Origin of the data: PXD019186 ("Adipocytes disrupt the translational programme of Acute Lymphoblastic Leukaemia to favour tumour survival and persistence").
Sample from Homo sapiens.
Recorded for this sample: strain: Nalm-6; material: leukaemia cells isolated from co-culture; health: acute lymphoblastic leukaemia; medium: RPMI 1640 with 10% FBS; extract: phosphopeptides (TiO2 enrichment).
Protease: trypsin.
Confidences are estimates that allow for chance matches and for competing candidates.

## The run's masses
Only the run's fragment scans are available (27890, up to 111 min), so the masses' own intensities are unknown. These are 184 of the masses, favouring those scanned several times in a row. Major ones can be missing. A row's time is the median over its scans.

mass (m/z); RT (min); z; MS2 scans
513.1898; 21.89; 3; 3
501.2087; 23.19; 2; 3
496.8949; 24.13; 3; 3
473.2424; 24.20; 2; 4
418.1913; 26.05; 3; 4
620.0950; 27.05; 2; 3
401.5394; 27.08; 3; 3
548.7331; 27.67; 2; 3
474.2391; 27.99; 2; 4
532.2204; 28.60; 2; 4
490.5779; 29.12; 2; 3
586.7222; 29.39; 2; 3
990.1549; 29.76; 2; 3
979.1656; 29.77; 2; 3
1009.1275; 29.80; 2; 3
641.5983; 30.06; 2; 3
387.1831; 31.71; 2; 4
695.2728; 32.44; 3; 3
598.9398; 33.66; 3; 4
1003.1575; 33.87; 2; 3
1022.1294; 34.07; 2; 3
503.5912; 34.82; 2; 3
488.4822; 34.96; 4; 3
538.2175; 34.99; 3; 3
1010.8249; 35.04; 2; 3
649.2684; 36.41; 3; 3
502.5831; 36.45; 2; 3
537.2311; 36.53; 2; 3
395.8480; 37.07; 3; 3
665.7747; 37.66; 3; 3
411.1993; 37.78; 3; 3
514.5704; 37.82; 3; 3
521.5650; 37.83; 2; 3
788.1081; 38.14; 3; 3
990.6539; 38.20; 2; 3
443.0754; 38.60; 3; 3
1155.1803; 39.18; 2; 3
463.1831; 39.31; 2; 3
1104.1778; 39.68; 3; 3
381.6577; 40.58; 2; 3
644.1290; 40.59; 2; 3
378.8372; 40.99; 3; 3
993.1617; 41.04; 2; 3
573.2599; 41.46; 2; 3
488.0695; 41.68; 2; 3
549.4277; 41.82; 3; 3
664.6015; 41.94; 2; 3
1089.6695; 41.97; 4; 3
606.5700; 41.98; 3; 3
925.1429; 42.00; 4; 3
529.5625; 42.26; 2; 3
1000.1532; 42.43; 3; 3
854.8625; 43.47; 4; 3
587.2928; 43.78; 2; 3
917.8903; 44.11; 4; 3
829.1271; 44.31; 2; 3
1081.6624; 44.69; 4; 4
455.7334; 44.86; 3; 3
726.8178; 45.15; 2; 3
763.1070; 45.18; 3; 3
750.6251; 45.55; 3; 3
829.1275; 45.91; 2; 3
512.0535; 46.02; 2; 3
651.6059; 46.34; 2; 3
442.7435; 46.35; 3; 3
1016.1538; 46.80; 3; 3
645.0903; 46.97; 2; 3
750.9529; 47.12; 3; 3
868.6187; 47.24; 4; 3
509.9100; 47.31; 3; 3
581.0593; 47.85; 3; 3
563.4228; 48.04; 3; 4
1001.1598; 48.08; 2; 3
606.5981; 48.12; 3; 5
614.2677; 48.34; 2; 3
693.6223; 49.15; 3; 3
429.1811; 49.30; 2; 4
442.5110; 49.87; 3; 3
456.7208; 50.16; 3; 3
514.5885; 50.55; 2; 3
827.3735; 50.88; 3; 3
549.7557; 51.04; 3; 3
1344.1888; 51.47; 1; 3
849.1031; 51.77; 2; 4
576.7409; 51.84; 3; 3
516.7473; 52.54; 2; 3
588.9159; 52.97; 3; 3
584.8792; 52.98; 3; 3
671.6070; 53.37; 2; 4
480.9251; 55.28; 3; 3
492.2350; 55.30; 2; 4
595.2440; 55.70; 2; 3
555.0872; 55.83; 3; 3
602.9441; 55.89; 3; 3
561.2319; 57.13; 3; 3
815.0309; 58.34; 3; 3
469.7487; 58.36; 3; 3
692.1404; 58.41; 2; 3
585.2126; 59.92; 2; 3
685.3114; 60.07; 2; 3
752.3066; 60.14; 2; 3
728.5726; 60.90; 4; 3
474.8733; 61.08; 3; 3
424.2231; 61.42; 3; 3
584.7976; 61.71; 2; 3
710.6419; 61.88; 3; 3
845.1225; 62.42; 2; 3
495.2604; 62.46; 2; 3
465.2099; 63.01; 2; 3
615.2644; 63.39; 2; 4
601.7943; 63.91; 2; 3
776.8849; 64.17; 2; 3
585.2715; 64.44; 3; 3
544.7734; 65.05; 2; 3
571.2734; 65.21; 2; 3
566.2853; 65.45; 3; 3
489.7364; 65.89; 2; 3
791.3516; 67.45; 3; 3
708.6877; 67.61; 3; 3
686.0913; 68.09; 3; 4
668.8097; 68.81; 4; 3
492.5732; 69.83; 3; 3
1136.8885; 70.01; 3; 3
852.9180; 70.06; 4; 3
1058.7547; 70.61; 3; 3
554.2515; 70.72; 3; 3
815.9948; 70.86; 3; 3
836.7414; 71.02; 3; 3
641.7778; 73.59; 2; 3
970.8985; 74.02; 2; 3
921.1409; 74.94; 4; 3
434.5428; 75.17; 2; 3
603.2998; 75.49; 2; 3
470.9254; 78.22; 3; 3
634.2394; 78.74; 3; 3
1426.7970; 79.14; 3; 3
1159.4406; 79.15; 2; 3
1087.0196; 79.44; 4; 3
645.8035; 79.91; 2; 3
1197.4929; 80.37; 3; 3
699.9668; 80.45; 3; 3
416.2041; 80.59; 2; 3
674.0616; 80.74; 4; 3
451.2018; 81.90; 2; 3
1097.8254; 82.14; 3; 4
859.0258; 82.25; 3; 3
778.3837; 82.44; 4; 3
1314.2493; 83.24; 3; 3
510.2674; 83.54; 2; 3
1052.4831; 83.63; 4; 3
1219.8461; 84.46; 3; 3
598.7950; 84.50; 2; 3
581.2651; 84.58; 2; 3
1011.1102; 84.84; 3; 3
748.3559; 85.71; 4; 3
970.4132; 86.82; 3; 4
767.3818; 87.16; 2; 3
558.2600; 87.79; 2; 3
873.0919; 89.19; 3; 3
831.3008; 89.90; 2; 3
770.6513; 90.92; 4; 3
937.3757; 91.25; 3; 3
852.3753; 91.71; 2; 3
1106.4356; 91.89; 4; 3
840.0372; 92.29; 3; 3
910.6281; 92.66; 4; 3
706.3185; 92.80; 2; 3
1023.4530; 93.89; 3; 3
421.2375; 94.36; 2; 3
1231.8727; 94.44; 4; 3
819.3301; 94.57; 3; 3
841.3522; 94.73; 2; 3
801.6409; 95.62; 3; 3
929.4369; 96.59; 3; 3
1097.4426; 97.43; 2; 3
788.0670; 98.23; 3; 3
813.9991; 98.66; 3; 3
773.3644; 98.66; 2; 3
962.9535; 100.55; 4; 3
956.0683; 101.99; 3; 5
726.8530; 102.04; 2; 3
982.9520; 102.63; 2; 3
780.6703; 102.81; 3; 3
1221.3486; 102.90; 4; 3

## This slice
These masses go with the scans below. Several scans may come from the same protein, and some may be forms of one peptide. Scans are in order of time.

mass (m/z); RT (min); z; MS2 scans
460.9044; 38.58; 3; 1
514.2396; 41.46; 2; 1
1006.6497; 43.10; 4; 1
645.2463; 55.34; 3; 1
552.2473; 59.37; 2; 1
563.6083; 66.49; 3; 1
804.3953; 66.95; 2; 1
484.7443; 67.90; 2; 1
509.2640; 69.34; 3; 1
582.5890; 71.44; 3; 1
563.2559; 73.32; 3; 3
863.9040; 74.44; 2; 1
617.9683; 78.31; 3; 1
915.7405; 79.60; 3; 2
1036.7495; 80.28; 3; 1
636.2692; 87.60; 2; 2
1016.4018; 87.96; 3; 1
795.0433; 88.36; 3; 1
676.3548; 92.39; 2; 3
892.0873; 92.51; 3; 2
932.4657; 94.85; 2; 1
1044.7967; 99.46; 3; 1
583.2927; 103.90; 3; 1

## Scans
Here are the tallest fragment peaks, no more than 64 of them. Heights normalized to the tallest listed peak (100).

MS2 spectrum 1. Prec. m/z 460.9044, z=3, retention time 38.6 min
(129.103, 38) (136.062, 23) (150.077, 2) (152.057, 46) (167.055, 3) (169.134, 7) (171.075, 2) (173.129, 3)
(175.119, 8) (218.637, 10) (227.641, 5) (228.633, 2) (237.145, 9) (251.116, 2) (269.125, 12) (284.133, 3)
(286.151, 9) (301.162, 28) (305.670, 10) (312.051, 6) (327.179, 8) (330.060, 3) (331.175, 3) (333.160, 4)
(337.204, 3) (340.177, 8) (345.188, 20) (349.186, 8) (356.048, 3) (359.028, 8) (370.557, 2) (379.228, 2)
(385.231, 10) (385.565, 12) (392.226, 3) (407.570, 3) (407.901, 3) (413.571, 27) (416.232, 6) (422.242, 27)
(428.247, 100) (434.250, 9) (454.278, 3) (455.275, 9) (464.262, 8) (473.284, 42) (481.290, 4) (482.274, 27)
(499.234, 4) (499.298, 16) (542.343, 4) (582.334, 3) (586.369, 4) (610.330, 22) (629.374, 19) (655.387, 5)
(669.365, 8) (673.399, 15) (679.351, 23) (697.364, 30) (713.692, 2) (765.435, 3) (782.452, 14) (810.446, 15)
Explained peaks:
* 428.247 = p-H3PO4+++
* 473.284 = y4-H3PO4
* 697.364 = b6
* 482.274 = b4
* 679.351 = b6-H2O
* 610.330 = b5
* 345.188 = y3-H3PO4
* 499.298 = y9-H3PO4++
* 810.446 = b7
* 673.399 = y6-H3PO4
* 782.452 = a7
* 269.125 = b2-NH3
* 305.670 = b5++
* 286.151 = b2
* 237.145 = y4-H3PO4++
* 464.262 = b4-H2O
* 340.177 = b6-H2O++
* 175.119 = y1
* 669.365 = a6
* 349.186 = b6++
* 586.369 = y5-H3PO4
* 481.290 = internal RPVQ
* 454.278 = a4
* 337.204 = y6-H3PO4++
* 582.334 = a5
Likeliest peptide: ERPVQSLKTS[Phospho]R, probability 60%; alternatively ERPVQSLKT[Phospho]SR, probability 40%
The doubt is over which residue is modified.

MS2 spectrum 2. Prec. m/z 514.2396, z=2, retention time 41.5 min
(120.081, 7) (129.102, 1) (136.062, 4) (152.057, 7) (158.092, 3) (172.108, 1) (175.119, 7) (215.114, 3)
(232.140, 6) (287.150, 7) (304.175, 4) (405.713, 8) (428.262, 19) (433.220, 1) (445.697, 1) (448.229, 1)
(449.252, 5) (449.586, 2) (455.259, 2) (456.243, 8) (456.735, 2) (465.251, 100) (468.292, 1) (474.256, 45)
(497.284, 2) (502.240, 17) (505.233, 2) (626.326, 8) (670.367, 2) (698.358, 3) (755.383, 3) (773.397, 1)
Explained peaks:
* 465.251 = p-H3PO4++
* 428.262 = y4
* 502.240 = b4-H3PO4
* 626.326 = y6-H3PO4
* 175.119 = y1
* 120.081 = imm(F)
* 287.150 = b2-NH3
* 232.140 = y2
* 304.175 = b2
* 698.358 = b6-H3PO4
* 215.114 = y2-NH3
* 158.092 = y1-NH3
* 755.383 = b7-H3PO4
* 497.284 = y5-H3PO4
* 505.233 = p-H2O++
* 433.220 = b3
Likeliest peptide: FRES[Phospho]PVGR, probability 99%

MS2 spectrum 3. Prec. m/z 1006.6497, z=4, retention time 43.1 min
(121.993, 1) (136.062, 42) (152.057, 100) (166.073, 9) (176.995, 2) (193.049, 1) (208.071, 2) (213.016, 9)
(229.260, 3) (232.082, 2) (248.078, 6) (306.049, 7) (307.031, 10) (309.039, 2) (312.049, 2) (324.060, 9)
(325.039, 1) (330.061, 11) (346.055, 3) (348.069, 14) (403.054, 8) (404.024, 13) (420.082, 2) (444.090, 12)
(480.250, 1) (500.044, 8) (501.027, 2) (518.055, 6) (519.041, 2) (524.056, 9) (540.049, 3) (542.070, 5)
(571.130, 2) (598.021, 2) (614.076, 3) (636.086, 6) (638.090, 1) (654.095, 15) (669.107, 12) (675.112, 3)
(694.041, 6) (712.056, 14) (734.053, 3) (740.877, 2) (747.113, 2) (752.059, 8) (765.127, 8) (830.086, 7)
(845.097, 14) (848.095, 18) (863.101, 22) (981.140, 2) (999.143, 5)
Explained peaks: none
Likeliest peptide: not identified

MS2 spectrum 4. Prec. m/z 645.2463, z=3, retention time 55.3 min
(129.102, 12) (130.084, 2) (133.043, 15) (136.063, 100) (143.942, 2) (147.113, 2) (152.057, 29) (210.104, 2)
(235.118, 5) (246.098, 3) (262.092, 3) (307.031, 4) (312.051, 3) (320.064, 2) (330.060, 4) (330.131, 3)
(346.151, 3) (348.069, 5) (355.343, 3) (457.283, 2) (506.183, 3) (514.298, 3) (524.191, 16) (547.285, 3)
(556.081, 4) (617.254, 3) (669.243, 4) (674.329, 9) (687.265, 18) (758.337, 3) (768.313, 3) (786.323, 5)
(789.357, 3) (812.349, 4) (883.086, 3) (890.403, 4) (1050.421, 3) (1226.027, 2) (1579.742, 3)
Explained peaks:
* 524.191 = b4
* 133.043 = imm(C(cam))
* 129.102 = y1-H2O
* 674.329 = y6-H3PO4
* 235.118 = b2
* 786.323 = b6
* 890.403 = y8-H3PO4
* 669.243 = b5-H2O
* 789.357 = y7-H3PO4
* 506.183 = b4-H2O
* 768.313 = b6-H2O
* 346.151 = b3-H2O
* 514.298 = y5-H3PO4
* 147.113 = y1
* 130.084 = y1-NH3
Likeliest peptide: HPEC[Carbamidomethyl]YVC[Carbamidomethyl]TDC[Carbamidomethyl]GT[Phospho]NLK, probability 99%

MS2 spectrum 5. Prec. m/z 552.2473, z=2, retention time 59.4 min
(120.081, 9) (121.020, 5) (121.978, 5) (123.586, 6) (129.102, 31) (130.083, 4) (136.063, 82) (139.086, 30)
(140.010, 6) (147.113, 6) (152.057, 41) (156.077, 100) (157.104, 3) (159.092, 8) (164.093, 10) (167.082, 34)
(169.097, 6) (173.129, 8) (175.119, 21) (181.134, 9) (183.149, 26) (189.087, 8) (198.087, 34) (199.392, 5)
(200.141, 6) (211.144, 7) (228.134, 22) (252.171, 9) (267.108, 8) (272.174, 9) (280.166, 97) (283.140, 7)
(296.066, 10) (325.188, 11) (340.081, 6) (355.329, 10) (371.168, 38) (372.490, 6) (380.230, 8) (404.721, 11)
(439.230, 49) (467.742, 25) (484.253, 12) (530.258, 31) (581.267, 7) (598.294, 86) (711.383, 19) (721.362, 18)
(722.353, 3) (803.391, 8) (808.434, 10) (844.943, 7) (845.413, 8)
Explained peaks:
* 156.077 = y1
* 598.294 = y5
* 439.230 = y8-H3PO4++
* 371.168 = y3
* 198.087 = b3-H3PO4
* 467.742 = y9-H3PO4++
* 711.383 = y6
* 484.253 = y4
* 325.188 = internal PIN
* 404.721 = y7++
* 296.066 = b3
* 808.434 = y7
* 267.108 = y2-NH3
* 581.267 = y5-NH3
Likeliest peptide: AGS[Phospho]PINLSQH, probability 99%

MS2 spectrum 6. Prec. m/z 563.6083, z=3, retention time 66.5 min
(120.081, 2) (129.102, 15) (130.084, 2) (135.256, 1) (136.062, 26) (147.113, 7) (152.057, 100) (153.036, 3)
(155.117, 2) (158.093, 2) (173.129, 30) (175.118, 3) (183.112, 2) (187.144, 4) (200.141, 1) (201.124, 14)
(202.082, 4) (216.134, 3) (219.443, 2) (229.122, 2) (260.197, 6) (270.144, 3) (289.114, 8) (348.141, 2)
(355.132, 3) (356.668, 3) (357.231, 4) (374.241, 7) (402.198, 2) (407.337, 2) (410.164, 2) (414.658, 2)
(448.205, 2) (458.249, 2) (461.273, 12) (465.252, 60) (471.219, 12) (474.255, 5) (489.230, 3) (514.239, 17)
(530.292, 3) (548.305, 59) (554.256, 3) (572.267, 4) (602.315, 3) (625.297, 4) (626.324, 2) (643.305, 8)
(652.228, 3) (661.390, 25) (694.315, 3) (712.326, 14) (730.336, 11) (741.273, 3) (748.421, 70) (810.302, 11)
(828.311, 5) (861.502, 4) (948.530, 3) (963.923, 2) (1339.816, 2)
Explained peaks:
* 748.421 = y7
* 548.305 = y5
* 173.129 = internal SI-CO
* 661.390 = y6
* 129.102 = y1-H2O
* 201.124 = internal SI
* 461.273 = y4
* 471.219 = b5-H3PO4
* 810.302 = b8-H2O
* 730.336 = b8-H3PO4
* 289.114 = internal SSN
* 643.305 = b7-H3PO4
* 374.241 = y3
* 147.113 = y1
* 260.197 = y2
* 828.311 = b8
* 572.267 = b6-H3PO4
* 202.082 = internal SN
* 861.502 = y8
* 741.273 = b7
* 652.228 = b6-H2O
* 216.134 = b2
* 530.292 = y5-H2O
* 948.530 = y9
* 355.132 = a3
* 130.084 = y1-NH3
* 402.198 = internal LSSN
* 183.112 = internal SI-H2O
* 414.658 = b8++
Likeliest peptide: SKS[Phospho]DATASISLSSNLK, probability 65%; alternatively SKSDAT[Phospho]ASISLSSNLK, probability 30%
The doubt is over which residue is modified.

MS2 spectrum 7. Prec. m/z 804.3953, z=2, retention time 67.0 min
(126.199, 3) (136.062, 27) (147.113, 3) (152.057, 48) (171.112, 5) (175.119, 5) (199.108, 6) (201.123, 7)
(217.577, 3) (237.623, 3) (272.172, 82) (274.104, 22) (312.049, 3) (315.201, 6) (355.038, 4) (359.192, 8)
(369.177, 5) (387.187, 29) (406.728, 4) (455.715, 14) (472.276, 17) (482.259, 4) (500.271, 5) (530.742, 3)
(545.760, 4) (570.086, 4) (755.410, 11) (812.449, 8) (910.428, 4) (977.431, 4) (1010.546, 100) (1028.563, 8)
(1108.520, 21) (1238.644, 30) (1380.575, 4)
Explained peaks:
* 1010.546 = y9-H3PO4
* 272.172 = y2
* 1238.644 = b12-H3PO4
* 387.187 = b4
* 274.104 = internal SEG
* 1108.520 = y9
* 472.276 = a5
* 455.715 = y7++
* 755.410 = p-H3PO4++
* 812.449 = y7-H3PO4
* 359.192 = a4
* 201.123 = b2
* 199.108 = internal PT
* 500.271 = b5
* 175.119 = y1
* 369.177 = b4-H2O
* 171.112 = internal GL
* 545.760 = y9-H2O++
* 910.428 = y7
* 406.728 = y7-H3PO4++
* 482.259 = b5-H2O
Likeliest peptide: ISEGLPTPTKMT[Phospho]PR, probability 80%; alternatively ISEGLPTPT[Phospho]KMTPR, probability 5%
The doubt is over which residue is modified.

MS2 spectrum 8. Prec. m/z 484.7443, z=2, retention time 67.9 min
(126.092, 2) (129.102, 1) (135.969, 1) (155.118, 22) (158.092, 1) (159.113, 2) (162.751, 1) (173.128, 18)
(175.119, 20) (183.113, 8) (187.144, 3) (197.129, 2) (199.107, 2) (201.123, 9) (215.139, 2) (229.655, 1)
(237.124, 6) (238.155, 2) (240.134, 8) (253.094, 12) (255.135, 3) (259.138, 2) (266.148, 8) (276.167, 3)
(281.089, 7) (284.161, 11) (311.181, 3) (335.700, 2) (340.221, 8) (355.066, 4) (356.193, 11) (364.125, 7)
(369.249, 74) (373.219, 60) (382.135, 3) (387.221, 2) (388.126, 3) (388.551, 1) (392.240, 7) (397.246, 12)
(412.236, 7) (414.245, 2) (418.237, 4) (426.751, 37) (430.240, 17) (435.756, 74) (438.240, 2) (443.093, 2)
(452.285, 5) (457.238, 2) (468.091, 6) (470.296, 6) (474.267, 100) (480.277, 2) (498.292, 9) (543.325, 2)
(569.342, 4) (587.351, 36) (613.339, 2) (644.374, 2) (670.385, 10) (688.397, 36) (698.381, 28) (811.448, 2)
Explained peaks:
* 474.267 = y4
* 435.756 = p-H3PO4++
* 373.219 = y3
* 688.397 = y6
* 587.351 = y5
* 175.119 = y1
* 253.094 = a2
* 397.246 = b4-H3PO4
* 284.161 = b3-H3PO4
* 356.193 = y3-NH3
* 670.385 = y6-H2O
* 498.292 = b5-H3PO4
* 183.113 = b2-H3PO4
* 392.240 = y7-H2O++
* 364.125 = b3-H2O
* 281.089 = b2
* 569.342 = y5-H2O
* 276.167 = y2
* 382.135 = b3
* 187.144 = internal LT-CO
* 335.700 = y6-H2O++
* 197.129 = internal LT-H2O
* 199.107 = internal TP
* 457.238 = y4-NH3
* 215.139 = internal LT
* 259.138 = y2-NH3
* 158.092 = y1-NH3
Likeliest peptide: S[Phospho]LTLTPTR, probability 99%

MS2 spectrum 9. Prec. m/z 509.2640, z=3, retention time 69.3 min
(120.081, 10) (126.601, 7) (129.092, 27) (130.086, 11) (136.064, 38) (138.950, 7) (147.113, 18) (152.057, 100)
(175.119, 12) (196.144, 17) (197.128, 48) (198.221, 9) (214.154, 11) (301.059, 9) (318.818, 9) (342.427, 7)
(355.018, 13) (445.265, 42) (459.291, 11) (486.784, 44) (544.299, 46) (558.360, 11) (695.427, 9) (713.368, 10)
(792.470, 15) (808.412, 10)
Explained peaks:
* 544.299 = y11-H3PO4++
* 486.784 = y10-H3PO4++
* 445.265 = y9++
* 147.113 = y1
* 792.470 = y8
* 214.154 = a2
* 130.086 = y1-NH3
* 558.360 = y6
* 459.291 = y5
Likeliest peptide: QIVDT[Phospho]PPHVAAGLK, probability 99%

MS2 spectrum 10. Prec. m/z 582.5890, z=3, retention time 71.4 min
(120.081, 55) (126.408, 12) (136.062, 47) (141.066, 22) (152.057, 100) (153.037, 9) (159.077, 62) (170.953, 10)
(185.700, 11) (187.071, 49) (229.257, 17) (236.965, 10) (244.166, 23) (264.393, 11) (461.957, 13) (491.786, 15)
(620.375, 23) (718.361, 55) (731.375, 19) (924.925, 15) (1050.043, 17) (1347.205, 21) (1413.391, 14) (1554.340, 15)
Explained peaks:
* 159.077 = a2
* 718.361 = y6
* 187.071 = b2
* 620.375 = y6-H3PO4
* 244.166 = y2
* 731.375 = y14-H3PO4++
Likeliest peptide: GESPPT[Phospho]PPGQPPIS[Phospho]PK, probability 35%; alternatively GES[Phospho]PPTPPGQPPIS[Phospho]PK, probability 25%; alternatively something unlisted, probability 40%
The doubt is over which residue is modified.

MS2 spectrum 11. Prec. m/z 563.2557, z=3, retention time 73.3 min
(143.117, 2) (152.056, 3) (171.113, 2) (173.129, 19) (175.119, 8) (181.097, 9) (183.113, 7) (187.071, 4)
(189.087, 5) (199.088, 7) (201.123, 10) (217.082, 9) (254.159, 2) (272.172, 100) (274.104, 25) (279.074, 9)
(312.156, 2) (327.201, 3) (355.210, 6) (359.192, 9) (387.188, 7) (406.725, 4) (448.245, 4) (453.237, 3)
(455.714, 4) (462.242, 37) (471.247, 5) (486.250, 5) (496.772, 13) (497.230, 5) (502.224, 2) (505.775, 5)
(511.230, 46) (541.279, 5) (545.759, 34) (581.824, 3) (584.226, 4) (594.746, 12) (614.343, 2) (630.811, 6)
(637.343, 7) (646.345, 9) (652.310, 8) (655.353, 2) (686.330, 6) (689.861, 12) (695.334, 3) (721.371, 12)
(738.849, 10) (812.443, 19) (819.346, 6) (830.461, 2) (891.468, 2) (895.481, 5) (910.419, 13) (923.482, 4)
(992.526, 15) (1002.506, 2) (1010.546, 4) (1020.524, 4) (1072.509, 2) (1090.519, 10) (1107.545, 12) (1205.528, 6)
Explained peaks:
* 272.172 = y2
* 545.759 = y9-H3PO4++
* 274.104 = internal SEG
* 812.443 = y7-H3PO4
* 173.129 = a2
* 910.419 = y7
* 594.746 = y9++
* 201.123 = b2
* 1090.519 = y9-H3PO4
* 738.849 = y13-H3PO4++
* 279.074 = internal PT[Phospho]
* 359.192 = a4
* 217.082 = internal SE
* 175.119 = y1
* 183.113 = b2-H2O
* 387.188 = b4
* 630.811 = y11-H3PO4++
* 355.210 = y3-H3PO4
* 497.230 = y8-H3PO4++
* 486.250 = y4-H3PO4
* 189.087 = internal SE-CO
* 584.226 = y4
* 455.714 = y7++
* 406.725 = y7-H3PO4++
* 187.071 = internal EG
* 327.201 = internal PTK
* 695.334 = y12-H3PO4++
* 254.159 = y2-H2O
* 143.117 = internal GL-CO
* 312.156 = b3-H2O
* 614.343 = y5-H3PO4
* 171.113 = internal GL
Likeliest peptide: ISEGLPT[Phospho]PTKMT[Phospho]PR, probability 99%

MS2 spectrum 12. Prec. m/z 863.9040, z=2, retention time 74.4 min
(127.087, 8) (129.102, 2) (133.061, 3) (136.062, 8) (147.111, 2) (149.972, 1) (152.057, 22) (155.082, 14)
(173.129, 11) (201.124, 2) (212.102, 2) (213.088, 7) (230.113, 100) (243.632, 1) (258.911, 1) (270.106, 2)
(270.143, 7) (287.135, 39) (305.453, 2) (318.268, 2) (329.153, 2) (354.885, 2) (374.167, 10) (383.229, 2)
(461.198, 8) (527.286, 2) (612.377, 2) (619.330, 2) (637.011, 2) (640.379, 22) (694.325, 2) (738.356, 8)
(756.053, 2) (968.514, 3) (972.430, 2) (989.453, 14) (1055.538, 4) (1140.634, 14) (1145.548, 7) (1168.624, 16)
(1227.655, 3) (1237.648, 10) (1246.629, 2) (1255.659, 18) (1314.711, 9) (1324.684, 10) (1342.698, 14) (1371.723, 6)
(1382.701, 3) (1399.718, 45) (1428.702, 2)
Explained peaks:
* 230.113 = y2
* 1399.718 = b15-H3PO4
* 287.135 = y3
* 640.379 = b6-H3PO4
* 1255.659 = b13-H3PO4
* 1168.624 = b12-H3PO4
* 1342.698 = b14-H3PO4
* 155.082 = internal PG
* 989.453 = y11
* 173.129 = a2
* 374.167 = y4
* 127.087 = internal PG-CO
* 738.356 = b6
* 461.198 = y5
* 270.143 = b3-H3PO4
* 1145.548 = y12
* 213.088 = y2-NH3
* 1055.538 = b11-H3PO4
* 968.514 = b10-H3PO4
* 133.061 = y1
* 1428.702 = y15-H3PO4
* 972.430 = y11-NH3
* 201.124 = b2
* 383.229 = b4-H3PO4
* 270.106 = y3-NH3
* 212.102 = y2-H2O
Likeliest peptide: SIS[Phospho]LTRPGSSSLSSGPN, probability 90%

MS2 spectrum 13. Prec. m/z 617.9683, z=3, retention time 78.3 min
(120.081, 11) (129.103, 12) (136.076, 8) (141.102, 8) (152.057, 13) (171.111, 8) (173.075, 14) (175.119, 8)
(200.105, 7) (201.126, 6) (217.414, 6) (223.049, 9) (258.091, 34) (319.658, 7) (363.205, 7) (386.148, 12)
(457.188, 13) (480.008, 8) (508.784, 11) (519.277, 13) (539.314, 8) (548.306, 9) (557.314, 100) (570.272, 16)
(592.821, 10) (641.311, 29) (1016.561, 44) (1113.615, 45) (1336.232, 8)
Explained peaks:
* 557.314 = y10++
* 1113.615 = y10
* 1016.561 = y9
* 258.091 = b3-H3PO4
* 641.311 = b8-H3PO4
* 570.272 = b7-H3PO4
* 519.277 = y4
* 457.188 = b6-H3PO4
* 129.103 = y1-H2O
* 386.148 = b5-H3PO4
* 508.784 = y9++
* 548.306 = y10-H2O++
Likeliest peptide: S[Phospho]MGGAAIAPPTSLVEKDK, probability 90%

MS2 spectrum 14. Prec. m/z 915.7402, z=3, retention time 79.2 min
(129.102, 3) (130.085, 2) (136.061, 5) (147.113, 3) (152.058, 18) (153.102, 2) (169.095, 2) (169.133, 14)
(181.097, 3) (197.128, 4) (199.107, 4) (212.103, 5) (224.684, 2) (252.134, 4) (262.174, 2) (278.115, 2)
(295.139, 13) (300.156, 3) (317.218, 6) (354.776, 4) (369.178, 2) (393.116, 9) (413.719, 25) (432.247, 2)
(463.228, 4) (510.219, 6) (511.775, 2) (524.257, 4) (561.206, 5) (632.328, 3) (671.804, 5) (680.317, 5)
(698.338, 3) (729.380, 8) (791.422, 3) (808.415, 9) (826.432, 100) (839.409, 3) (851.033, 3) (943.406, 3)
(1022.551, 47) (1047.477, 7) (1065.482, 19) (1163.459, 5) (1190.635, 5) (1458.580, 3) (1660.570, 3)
Explained peaks:
* 826.432 = y8
* 1022.551 = y10
* 413.719 = y8++
* 1065.482 = b11-H3PO4
* 169.133 = internal PV-CO
* 808.415 = y8-H2O
* 393.116 = internal PNT[Phospho]
* 729.380 = y7
* 510.219 = internal PPAED
* 317.218 = y3
* 1163.459 = b11
* 561.206 = internal PNT[Phospho]PA
* 212.103 = internal PN
* 1190.635 = y12
* 197.128 = internal PV
* 199.107 = b2
* 129.102 = y1-H2O
* 147.113 = y1
* 300.156 = b3
* 632.328 = y6
* 181.097 = b2-H2O
* 169.095 = internal PA
* 511.775 = y10++
* 432.247 = y4
* 130.085 = y1-NH3
Likeliest peptide: TPTPST[Phospho]PGDTQPNT[Phospho]PAPVPPAEDGIK, probability 50%; alternatively TPTPS[Phospho]TPGDTQPNT[Phospho]PAPVPPAEDGIK, probability 30%; alternatively TPT[Phospho]PSTPGDTQPNT[Phospho]PAPVPPAEDGIK, probability 5%; alternatively something unlisted, probability 15%
The doubt is over which residue is modified.

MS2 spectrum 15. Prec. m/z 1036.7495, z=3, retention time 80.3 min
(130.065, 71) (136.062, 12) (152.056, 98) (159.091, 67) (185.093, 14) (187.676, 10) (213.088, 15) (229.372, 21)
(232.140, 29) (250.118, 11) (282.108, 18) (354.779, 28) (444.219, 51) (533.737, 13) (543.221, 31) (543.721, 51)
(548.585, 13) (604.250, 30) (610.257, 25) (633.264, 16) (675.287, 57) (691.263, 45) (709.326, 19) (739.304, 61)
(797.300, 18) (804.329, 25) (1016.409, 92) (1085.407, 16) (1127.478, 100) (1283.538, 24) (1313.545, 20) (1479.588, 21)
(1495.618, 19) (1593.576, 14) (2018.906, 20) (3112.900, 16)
Explained peaks:
* 1127.478 = b11
* 1016.409 = y9
* 159.091 = imm(W)
* 675.287 = y6
* 444.219 = y4
* 691.263 = y12++
* 543.221 = y10-H3PO4++
* 604.250 = y5
* 232.140 = y2
* 610.257 = b6
* 804.329 = y7
* 1283.538 = y12-H3PO4
* 1313.545 = b12
* 709.326 = b7
* 1495.618 = y14-H3PO4
* 797.300 = y14++
* 213.088 = internal PD
* 1593.576 = y14
* 185.093 = internal PD-CO
Likeliest peptide: ENATGHVESMAWTTPDPTS[Phospho]PDEAC[Carbamidomethyl]PDGR, probability 90%

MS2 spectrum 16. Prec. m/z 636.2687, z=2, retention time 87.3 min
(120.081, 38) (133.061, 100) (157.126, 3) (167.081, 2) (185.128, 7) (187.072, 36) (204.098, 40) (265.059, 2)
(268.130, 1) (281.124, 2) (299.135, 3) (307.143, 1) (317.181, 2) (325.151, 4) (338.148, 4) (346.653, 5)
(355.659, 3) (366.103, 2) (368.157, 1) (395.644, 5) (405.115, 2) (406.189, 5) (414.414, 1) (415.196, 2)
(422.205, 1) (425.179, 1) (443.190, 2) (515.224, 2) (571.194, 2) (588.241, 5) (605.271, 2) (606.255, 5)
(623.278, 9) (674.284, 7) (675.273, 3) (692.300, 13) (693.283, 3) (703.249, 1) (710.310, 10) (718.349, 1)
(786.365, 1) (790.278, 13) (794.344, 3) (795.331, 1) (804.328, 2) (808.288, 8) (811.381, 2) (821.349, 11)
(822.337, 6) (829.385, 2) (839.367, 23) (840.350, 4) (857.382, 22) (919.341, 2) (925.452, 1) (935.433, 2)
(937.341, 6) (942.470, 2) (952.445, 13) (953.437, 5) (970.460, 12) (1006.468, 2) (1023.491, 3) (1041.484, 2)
Explained peaks:
* 133.061 = y1
* 204.098 = y2
* 120.081 = imm(F)
* 187.072 = y2-NH3
* 857.382 = b9-H3PO4
* 790.278 = b8-H2O
* 970.460 = b10-H3PO4
* 710.310 = b8-H3PO4
* 623.278 = b7-H3PO4
* 808.288 = b8
* 185.128 = internal LA
* 937.341 = b9-H2O
* 325.151 = b4-H3PO4
* 299.135 = internal PSN
* 167.081 = b2-H3PO4
* 317.181 = y3
* 366.103 = b3
* 265.059 = b2
* 281.124 = internal PSN-H2O
* 405.115 = b4-H2O
* 268.130 = b3-H3PO4
* 422.205 = b5-H3PO4
* 703.249 = b7-H2O
Likeliest peptide: S[Phospho]PTGPSNSFLAN, probability 98%

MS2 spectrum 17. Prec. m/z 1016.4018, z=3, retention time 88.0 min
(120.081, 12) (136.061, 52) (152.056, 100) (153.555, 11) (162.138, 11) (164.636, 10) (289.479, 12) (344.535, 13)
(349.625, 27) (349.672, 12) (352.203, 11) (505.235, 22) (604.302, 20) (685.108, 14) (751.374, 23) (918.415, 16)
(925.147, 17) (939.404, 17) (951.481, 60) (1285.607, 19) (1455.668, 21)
Explained peaks:
* 951.481 = y8
* 751.374 = y6
* 505.235 = y4
* 1455.668 = y12
* 604.302 = y5
* 120.081 = imm(F)
Likeliest peptide: DNS[Phospho]S[Phospho]IDKEDNQSVC[Carbamidomethyl]SQESLFVENSR, probability 15%; alternatively DNS[Phospho]SIDKEDNQS[Phospho]VC[Carbamidomethyl]SQESLFVENSR, probability 15%; alternatively DNSS[Phospho]IDKEDNQS[Phospho]VC[Carbamidomethyl]SQESLFVENSR, probability 15%; alternatively DNS[Phospho]SIDKEDNQSVC[Carbamidomethyl]S[Phospho]QESLFVENSR, probability 5%; alternatively something unlisted, probability 50%
The doubt is over which residue is modified.

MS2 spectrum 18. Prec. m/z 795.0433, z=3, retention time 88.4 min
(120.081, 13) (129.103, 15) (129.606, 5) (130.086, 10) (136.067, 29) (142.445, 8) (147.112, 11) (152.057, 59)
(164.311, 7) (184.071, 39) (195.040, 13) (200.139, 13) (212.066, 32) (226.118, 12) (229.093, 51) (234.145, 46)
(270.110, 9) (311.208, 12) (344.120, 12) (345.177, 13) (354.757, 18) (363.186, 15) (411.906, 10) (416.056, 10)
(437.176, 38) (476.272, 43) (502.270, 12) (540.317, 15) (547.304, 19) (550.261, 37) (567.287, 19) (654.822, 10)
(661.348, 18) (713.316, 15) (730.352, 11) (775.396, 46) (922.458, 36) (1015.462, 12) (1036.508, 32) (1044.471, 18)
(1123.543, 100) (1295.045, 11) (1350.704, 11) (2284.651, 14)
Explained peaks:
* 1123.543 = y10
* 229.093 = b2
* 234.145 = y2
* 775.396 = y7
* 476.272 = y4
* 437.176 = b5-NH3
* 550.261 = b6-NH3
* 922.458 = y8
* 1036.508 = y9
* 212.066 = b2-NH3
* 567.287 = b6
* 547.304 = y5
* 661.348 = y6
* 129.103 = y1-H2O
* 363.186 = y3
* 713.316 = b7-NH3
* 345.177 = y3-H2O
* 120.081 = imm(F)
* 1015.462 = b10-H2O
* 226.118 = internal PAG
* 147.112 = y1
* 730.352 = b7
* 130.086 = y1-NH3
Likeliest peptide: NNPAGLYSSENISNFNNALESK, probability 99%

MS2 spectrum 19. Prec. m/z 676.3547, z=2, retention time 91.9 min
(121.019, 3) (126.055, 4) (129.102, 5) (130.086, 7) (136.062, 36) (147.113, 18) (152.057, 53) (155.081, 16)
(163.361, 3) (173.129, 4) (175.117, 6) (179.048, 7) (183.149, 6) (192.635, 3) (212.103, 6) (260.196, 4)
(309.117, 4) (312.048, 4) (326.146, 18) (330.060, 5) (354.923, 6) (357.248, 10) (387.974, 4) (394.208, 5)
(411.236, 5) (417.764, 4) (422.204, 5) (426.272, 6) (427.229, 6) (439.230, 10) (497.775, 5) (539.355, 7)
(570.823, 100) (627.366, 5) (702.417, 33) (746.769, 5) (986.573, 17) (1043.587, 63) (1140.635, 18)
Explained peaks:
* 570.823 = y11-H3PO4++
* 1043.587 = y10-H3PO4
* 702.417 = y6-H3PO4
* 326.146 = internal PGGN
* 1140.635 = y11-H3PO4
* 147.113 = y1
* 986.573 = y9-H3PO4
* 155.081 = internal PG
* 439.230 = b5
* 357.248 = y3
* 539.355 = y5-H3PO4
* 130.086 = y1-NH3
* 183.149 = a2
* 212.103 = internal PGG
* 426.272 = y4-H3PO4
* 627.366 = p-H3PO4++
* 129.102 = y1-H2O
* 422.204 = b5-NH3
* 411.236 = a5
* 260.196 = y2
Likeliest peptide: IPGGNIYIS[Phospho]PLK, probability 99%

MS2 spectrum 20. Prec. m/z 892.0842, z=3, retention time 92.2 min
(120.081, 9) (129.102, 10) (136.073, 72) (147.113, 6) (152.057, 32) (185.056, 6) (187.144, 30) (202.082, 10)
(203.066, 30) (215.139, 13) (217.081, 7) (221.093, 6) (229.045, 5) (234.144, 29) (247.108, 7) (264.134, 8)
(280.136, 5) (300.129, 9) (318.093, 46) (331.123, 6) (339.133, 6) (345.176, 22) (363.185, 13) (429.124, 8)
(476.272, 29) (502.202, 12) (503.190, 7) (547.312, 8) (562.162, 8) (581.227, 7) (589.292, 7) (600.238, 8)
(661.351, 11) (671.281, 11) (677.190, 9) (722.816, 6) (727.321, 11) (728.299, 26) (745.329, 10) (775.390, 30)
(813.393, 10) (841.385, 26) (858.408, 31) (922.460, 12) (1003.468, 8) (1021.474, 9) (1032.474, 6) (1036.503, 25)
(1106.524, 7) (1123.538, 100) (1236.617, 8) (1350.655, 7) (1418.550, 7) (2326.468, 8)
Against scan 18, the neutral mass is about 291.12 Da heavier. The peaks in common include that scan's y3, y4, y5, y6, y7, y8, y9 and y10. Moved by the same mass: scan 18's b6 to 858.408 (b8 here), b7 to 1021.474 (b9 here).
Explained peaks:
* 1123.538 = y10
* 858.408 = b8
* 775.390 = y7
* 476.272 = y4
* 234.144 = y2
* 841.385 = b8-NH3
* 728.299 = b7-NH3
* 1036.503 = y9
* 345.176 = y3-H2O
* 363.185 = y3
* 922.460 = y8
* 502.202 = b4-H2O
* 661.351 = y6
* 671.281 = b6-NH3
* 727.321 = b7-H2O
* 129.102 = y1-H2O
* 202.082 = internal SN
* 745.329 = b7
* 1021.474 = b9
* 120.081 = imm(F)
* 300.129 = internal NNA
* 264.134 = a2
* 1003.468 = b9-H2O
* 1236.617 = y11
* 600.238 = b5-NH3
* 547.312 = y5
* 1350.655 = y12
* 1106.524 = y10-NH3
* 503.190 = b4-NH3
* 589.292 = internal PAGLYS
* 217.081 = internal SE
* 331.123 = internal SEN
* 147.113 = y1
Likeliest peptide: QYNNPAGLYSSENISNFNNALESK, probability 99%

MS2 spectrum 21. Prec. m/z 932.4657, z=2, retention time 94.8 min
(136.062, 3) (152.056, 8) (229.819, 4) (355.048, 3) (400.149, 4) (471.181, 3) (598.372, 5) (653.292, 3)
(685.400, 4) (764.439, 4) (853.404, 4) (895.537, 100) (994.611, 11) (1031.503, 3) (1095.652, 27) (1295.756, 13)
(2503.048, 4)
Explained peaks:
* 895.537 = y8
* 1095.652 = y10
* 1295.756 = y12
* 994.611 = y9
* 598.372 = y5
* 685.400 = y6
* 400.149 = b4-H3PO4
* 471.181 = b5-H3PO4
Likeliest peptide: S[Phospho]DSQASLTVPLSPQVVR, probability 50%; alternatively SDS[Phospho]QASLTVPLSPQVVR, probability 35%
The doubt is over which residue is modified.

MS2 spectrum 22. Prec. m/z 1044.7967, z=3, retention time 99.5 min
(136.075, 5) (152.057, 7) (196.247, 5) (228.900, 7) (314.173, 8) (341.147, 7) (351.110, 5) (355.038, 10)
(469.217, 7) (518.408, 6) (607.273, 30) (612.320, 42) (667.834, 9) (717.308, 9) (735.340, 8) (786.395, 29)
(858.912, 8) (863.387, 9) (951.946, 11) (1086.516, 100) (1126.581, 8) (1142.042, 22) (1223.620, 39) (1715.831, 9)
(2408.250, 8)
Explained peaks:
* 1086.516 = y19++
* 612.320 = y11++
* 1223.620 = y11
* 607.273 = b6-H3PO4
* 786.395 = y7
* 1142.042 = y20-NH3++
* 951.946 = y16++
* 667.834 = y12-NH3++
* 863.387 = b8-H3PO4
* 735.340 = b7-H3PO4
* 858.912 = y15++
* 1126.581 = y10
* 341.147 = internal PDQ
* 136.075 = imm(Y)
Likeliest peptide: [Gln->pyro-Glu]-QTLS[Phospho]PDQQPTAWSYDQPPKDSPLGPC[Carbamidomethyl]R, probability 80%; alternatively [Gln->pyro-Glu]-QT[Phospho]LSPDQQPTAWSYDQPPKDSPLGPC[Carbamidomethyl]R, probability 10%
The doubt is over which residue is modified.

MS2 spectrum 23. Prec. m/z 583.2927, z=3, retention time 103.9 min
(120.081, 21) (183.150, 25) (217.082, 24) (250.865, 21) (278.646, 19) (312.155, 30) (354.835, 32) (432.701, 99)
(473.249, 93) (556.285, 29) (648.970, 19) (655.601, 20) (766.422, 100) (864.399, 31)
Explained peaks:
* 766.422 = y7-H3PO4
* 432.701 = y7++
* 473.249 = y4
* 864.399 = y7
* 312.155 = b3-H2O
* 556.285 = y5-H3PO4
* 217.082 = b2
* 278.646 = y5-H3PO4++
Likeliest peptide: DTIIDVVGAPLT[Phospho]PNSR, probability 90%

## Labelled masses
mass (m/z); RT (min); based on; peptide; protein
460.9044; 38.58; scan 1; ERPVQSLKTS[Phospho]R (site uncertain); PPHLN1
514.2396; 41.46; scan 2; FRES[Phospho]PVGR; PPHLN1
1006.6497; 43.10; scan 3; not assigned; -
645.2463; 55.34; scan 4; HPEC[Carbamidomethyl]YVC[Carbamidomethyl]TDC[Carbamidomethyl]GT[Phospho]NLK; PDLIM1
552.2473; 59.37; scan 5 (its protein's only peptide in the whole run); AGS[Phospho]PINLSQH; NRIP1 (rests on one peptide)
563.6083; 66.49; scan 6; SKS[Phospho]DATASISLSSNLK (site uncertain); PI4KB
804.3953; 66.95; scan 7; ISEGLPTPTKMT[Phospho]PR (site uncertain); RB1
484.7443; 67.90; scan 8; S[Phospho]LTLTPTR; CCDC88A
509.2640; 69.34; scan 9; QIVDT[Phospho]PPHVAAGLK; RBM17
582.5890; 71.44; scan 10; GESPPT[Phospho]PPGQPPIS[Phospho]PK (only a guess); INPP5D, if the peptide is right
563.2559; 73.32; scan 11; ISEGLPT[Phospho]PTKMT[Phospho]PR; RB1
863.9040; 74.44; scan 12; SIS[Phospho]LTRPGSSSLSSGPN; PLEKHA2
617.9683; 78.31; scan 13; S[Phospho]MGGAAIAPPTSLVEKDK; RBM17
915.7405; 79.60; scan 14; TPTPST[Phospho]PGDTQPNT[Phospho]PAPVPPAEDGIK (site uncertain); CHD4
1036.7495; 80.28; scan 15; ENATGHVESMAWTTPDPTS[Phospho]PDEAC[Carbamidomethyl]PDGR; HPS4
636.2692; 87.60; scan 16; S[Phospho]PTGPSNSFLAN; RBM17
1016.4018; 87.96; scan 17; DNS[Phospho]S[Phospho]IDKEDNQSVC[Carbamidomethyl]SQESLFVENSR (only a guess); ARPP21, if the peptide is right
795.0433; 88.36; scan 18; NNPAGLYSSENISNFNNALESK; PDLIM1
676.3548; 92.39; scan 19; IPGGNIYIS[Phospho]PLK; RB1
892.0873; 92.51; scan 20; QYNNPAGLYSSENISNFNNALESK; PDLIM1
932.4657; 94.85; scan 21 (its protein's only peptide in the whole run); S[Phospho]DSQASLTVPLSPQVVR (site uncertain); SMCR8 (rests on one peptide)
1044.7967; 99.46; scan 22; [Gln->pyro-Glu]-QTLS[Phospho]PDQQPTAWSYDQPPKDSPLGPC[Carbamidomethyl]R (site uncertain); INPP5D
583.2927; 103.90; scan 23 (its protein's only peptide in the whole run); DTIIDVVGAPLT[Phospho]PNSR; DMAP1 (rests on one peptide)

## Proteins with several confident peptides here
- Scans 1 and 2: 2 peptides of Periphilin-1 (PPHLN1, Q8NEY8). These scans cover residues 130-137 and 192-202 of its 458 residues.
- Scans 4, 18 and 20: 3 peptides of PDZ and LIM domain protein 1 (PDLIM1, O00151). These scans cover residues 143-166 and 280-294 of its 329 residues.
- Scans 7, 11 and 19: 2 peptides of Retinoblastoma-associated protein (RB1, P06400). These scans cover residues 799-810 and 815-828 of its 928 residues.
- Scans 9, 13 and 16: 3 peptides of Splicing factor 45 (RBM17, Q96I25). These scans cover residues 67-80, 169-186 and 222-233 of its 401 residues.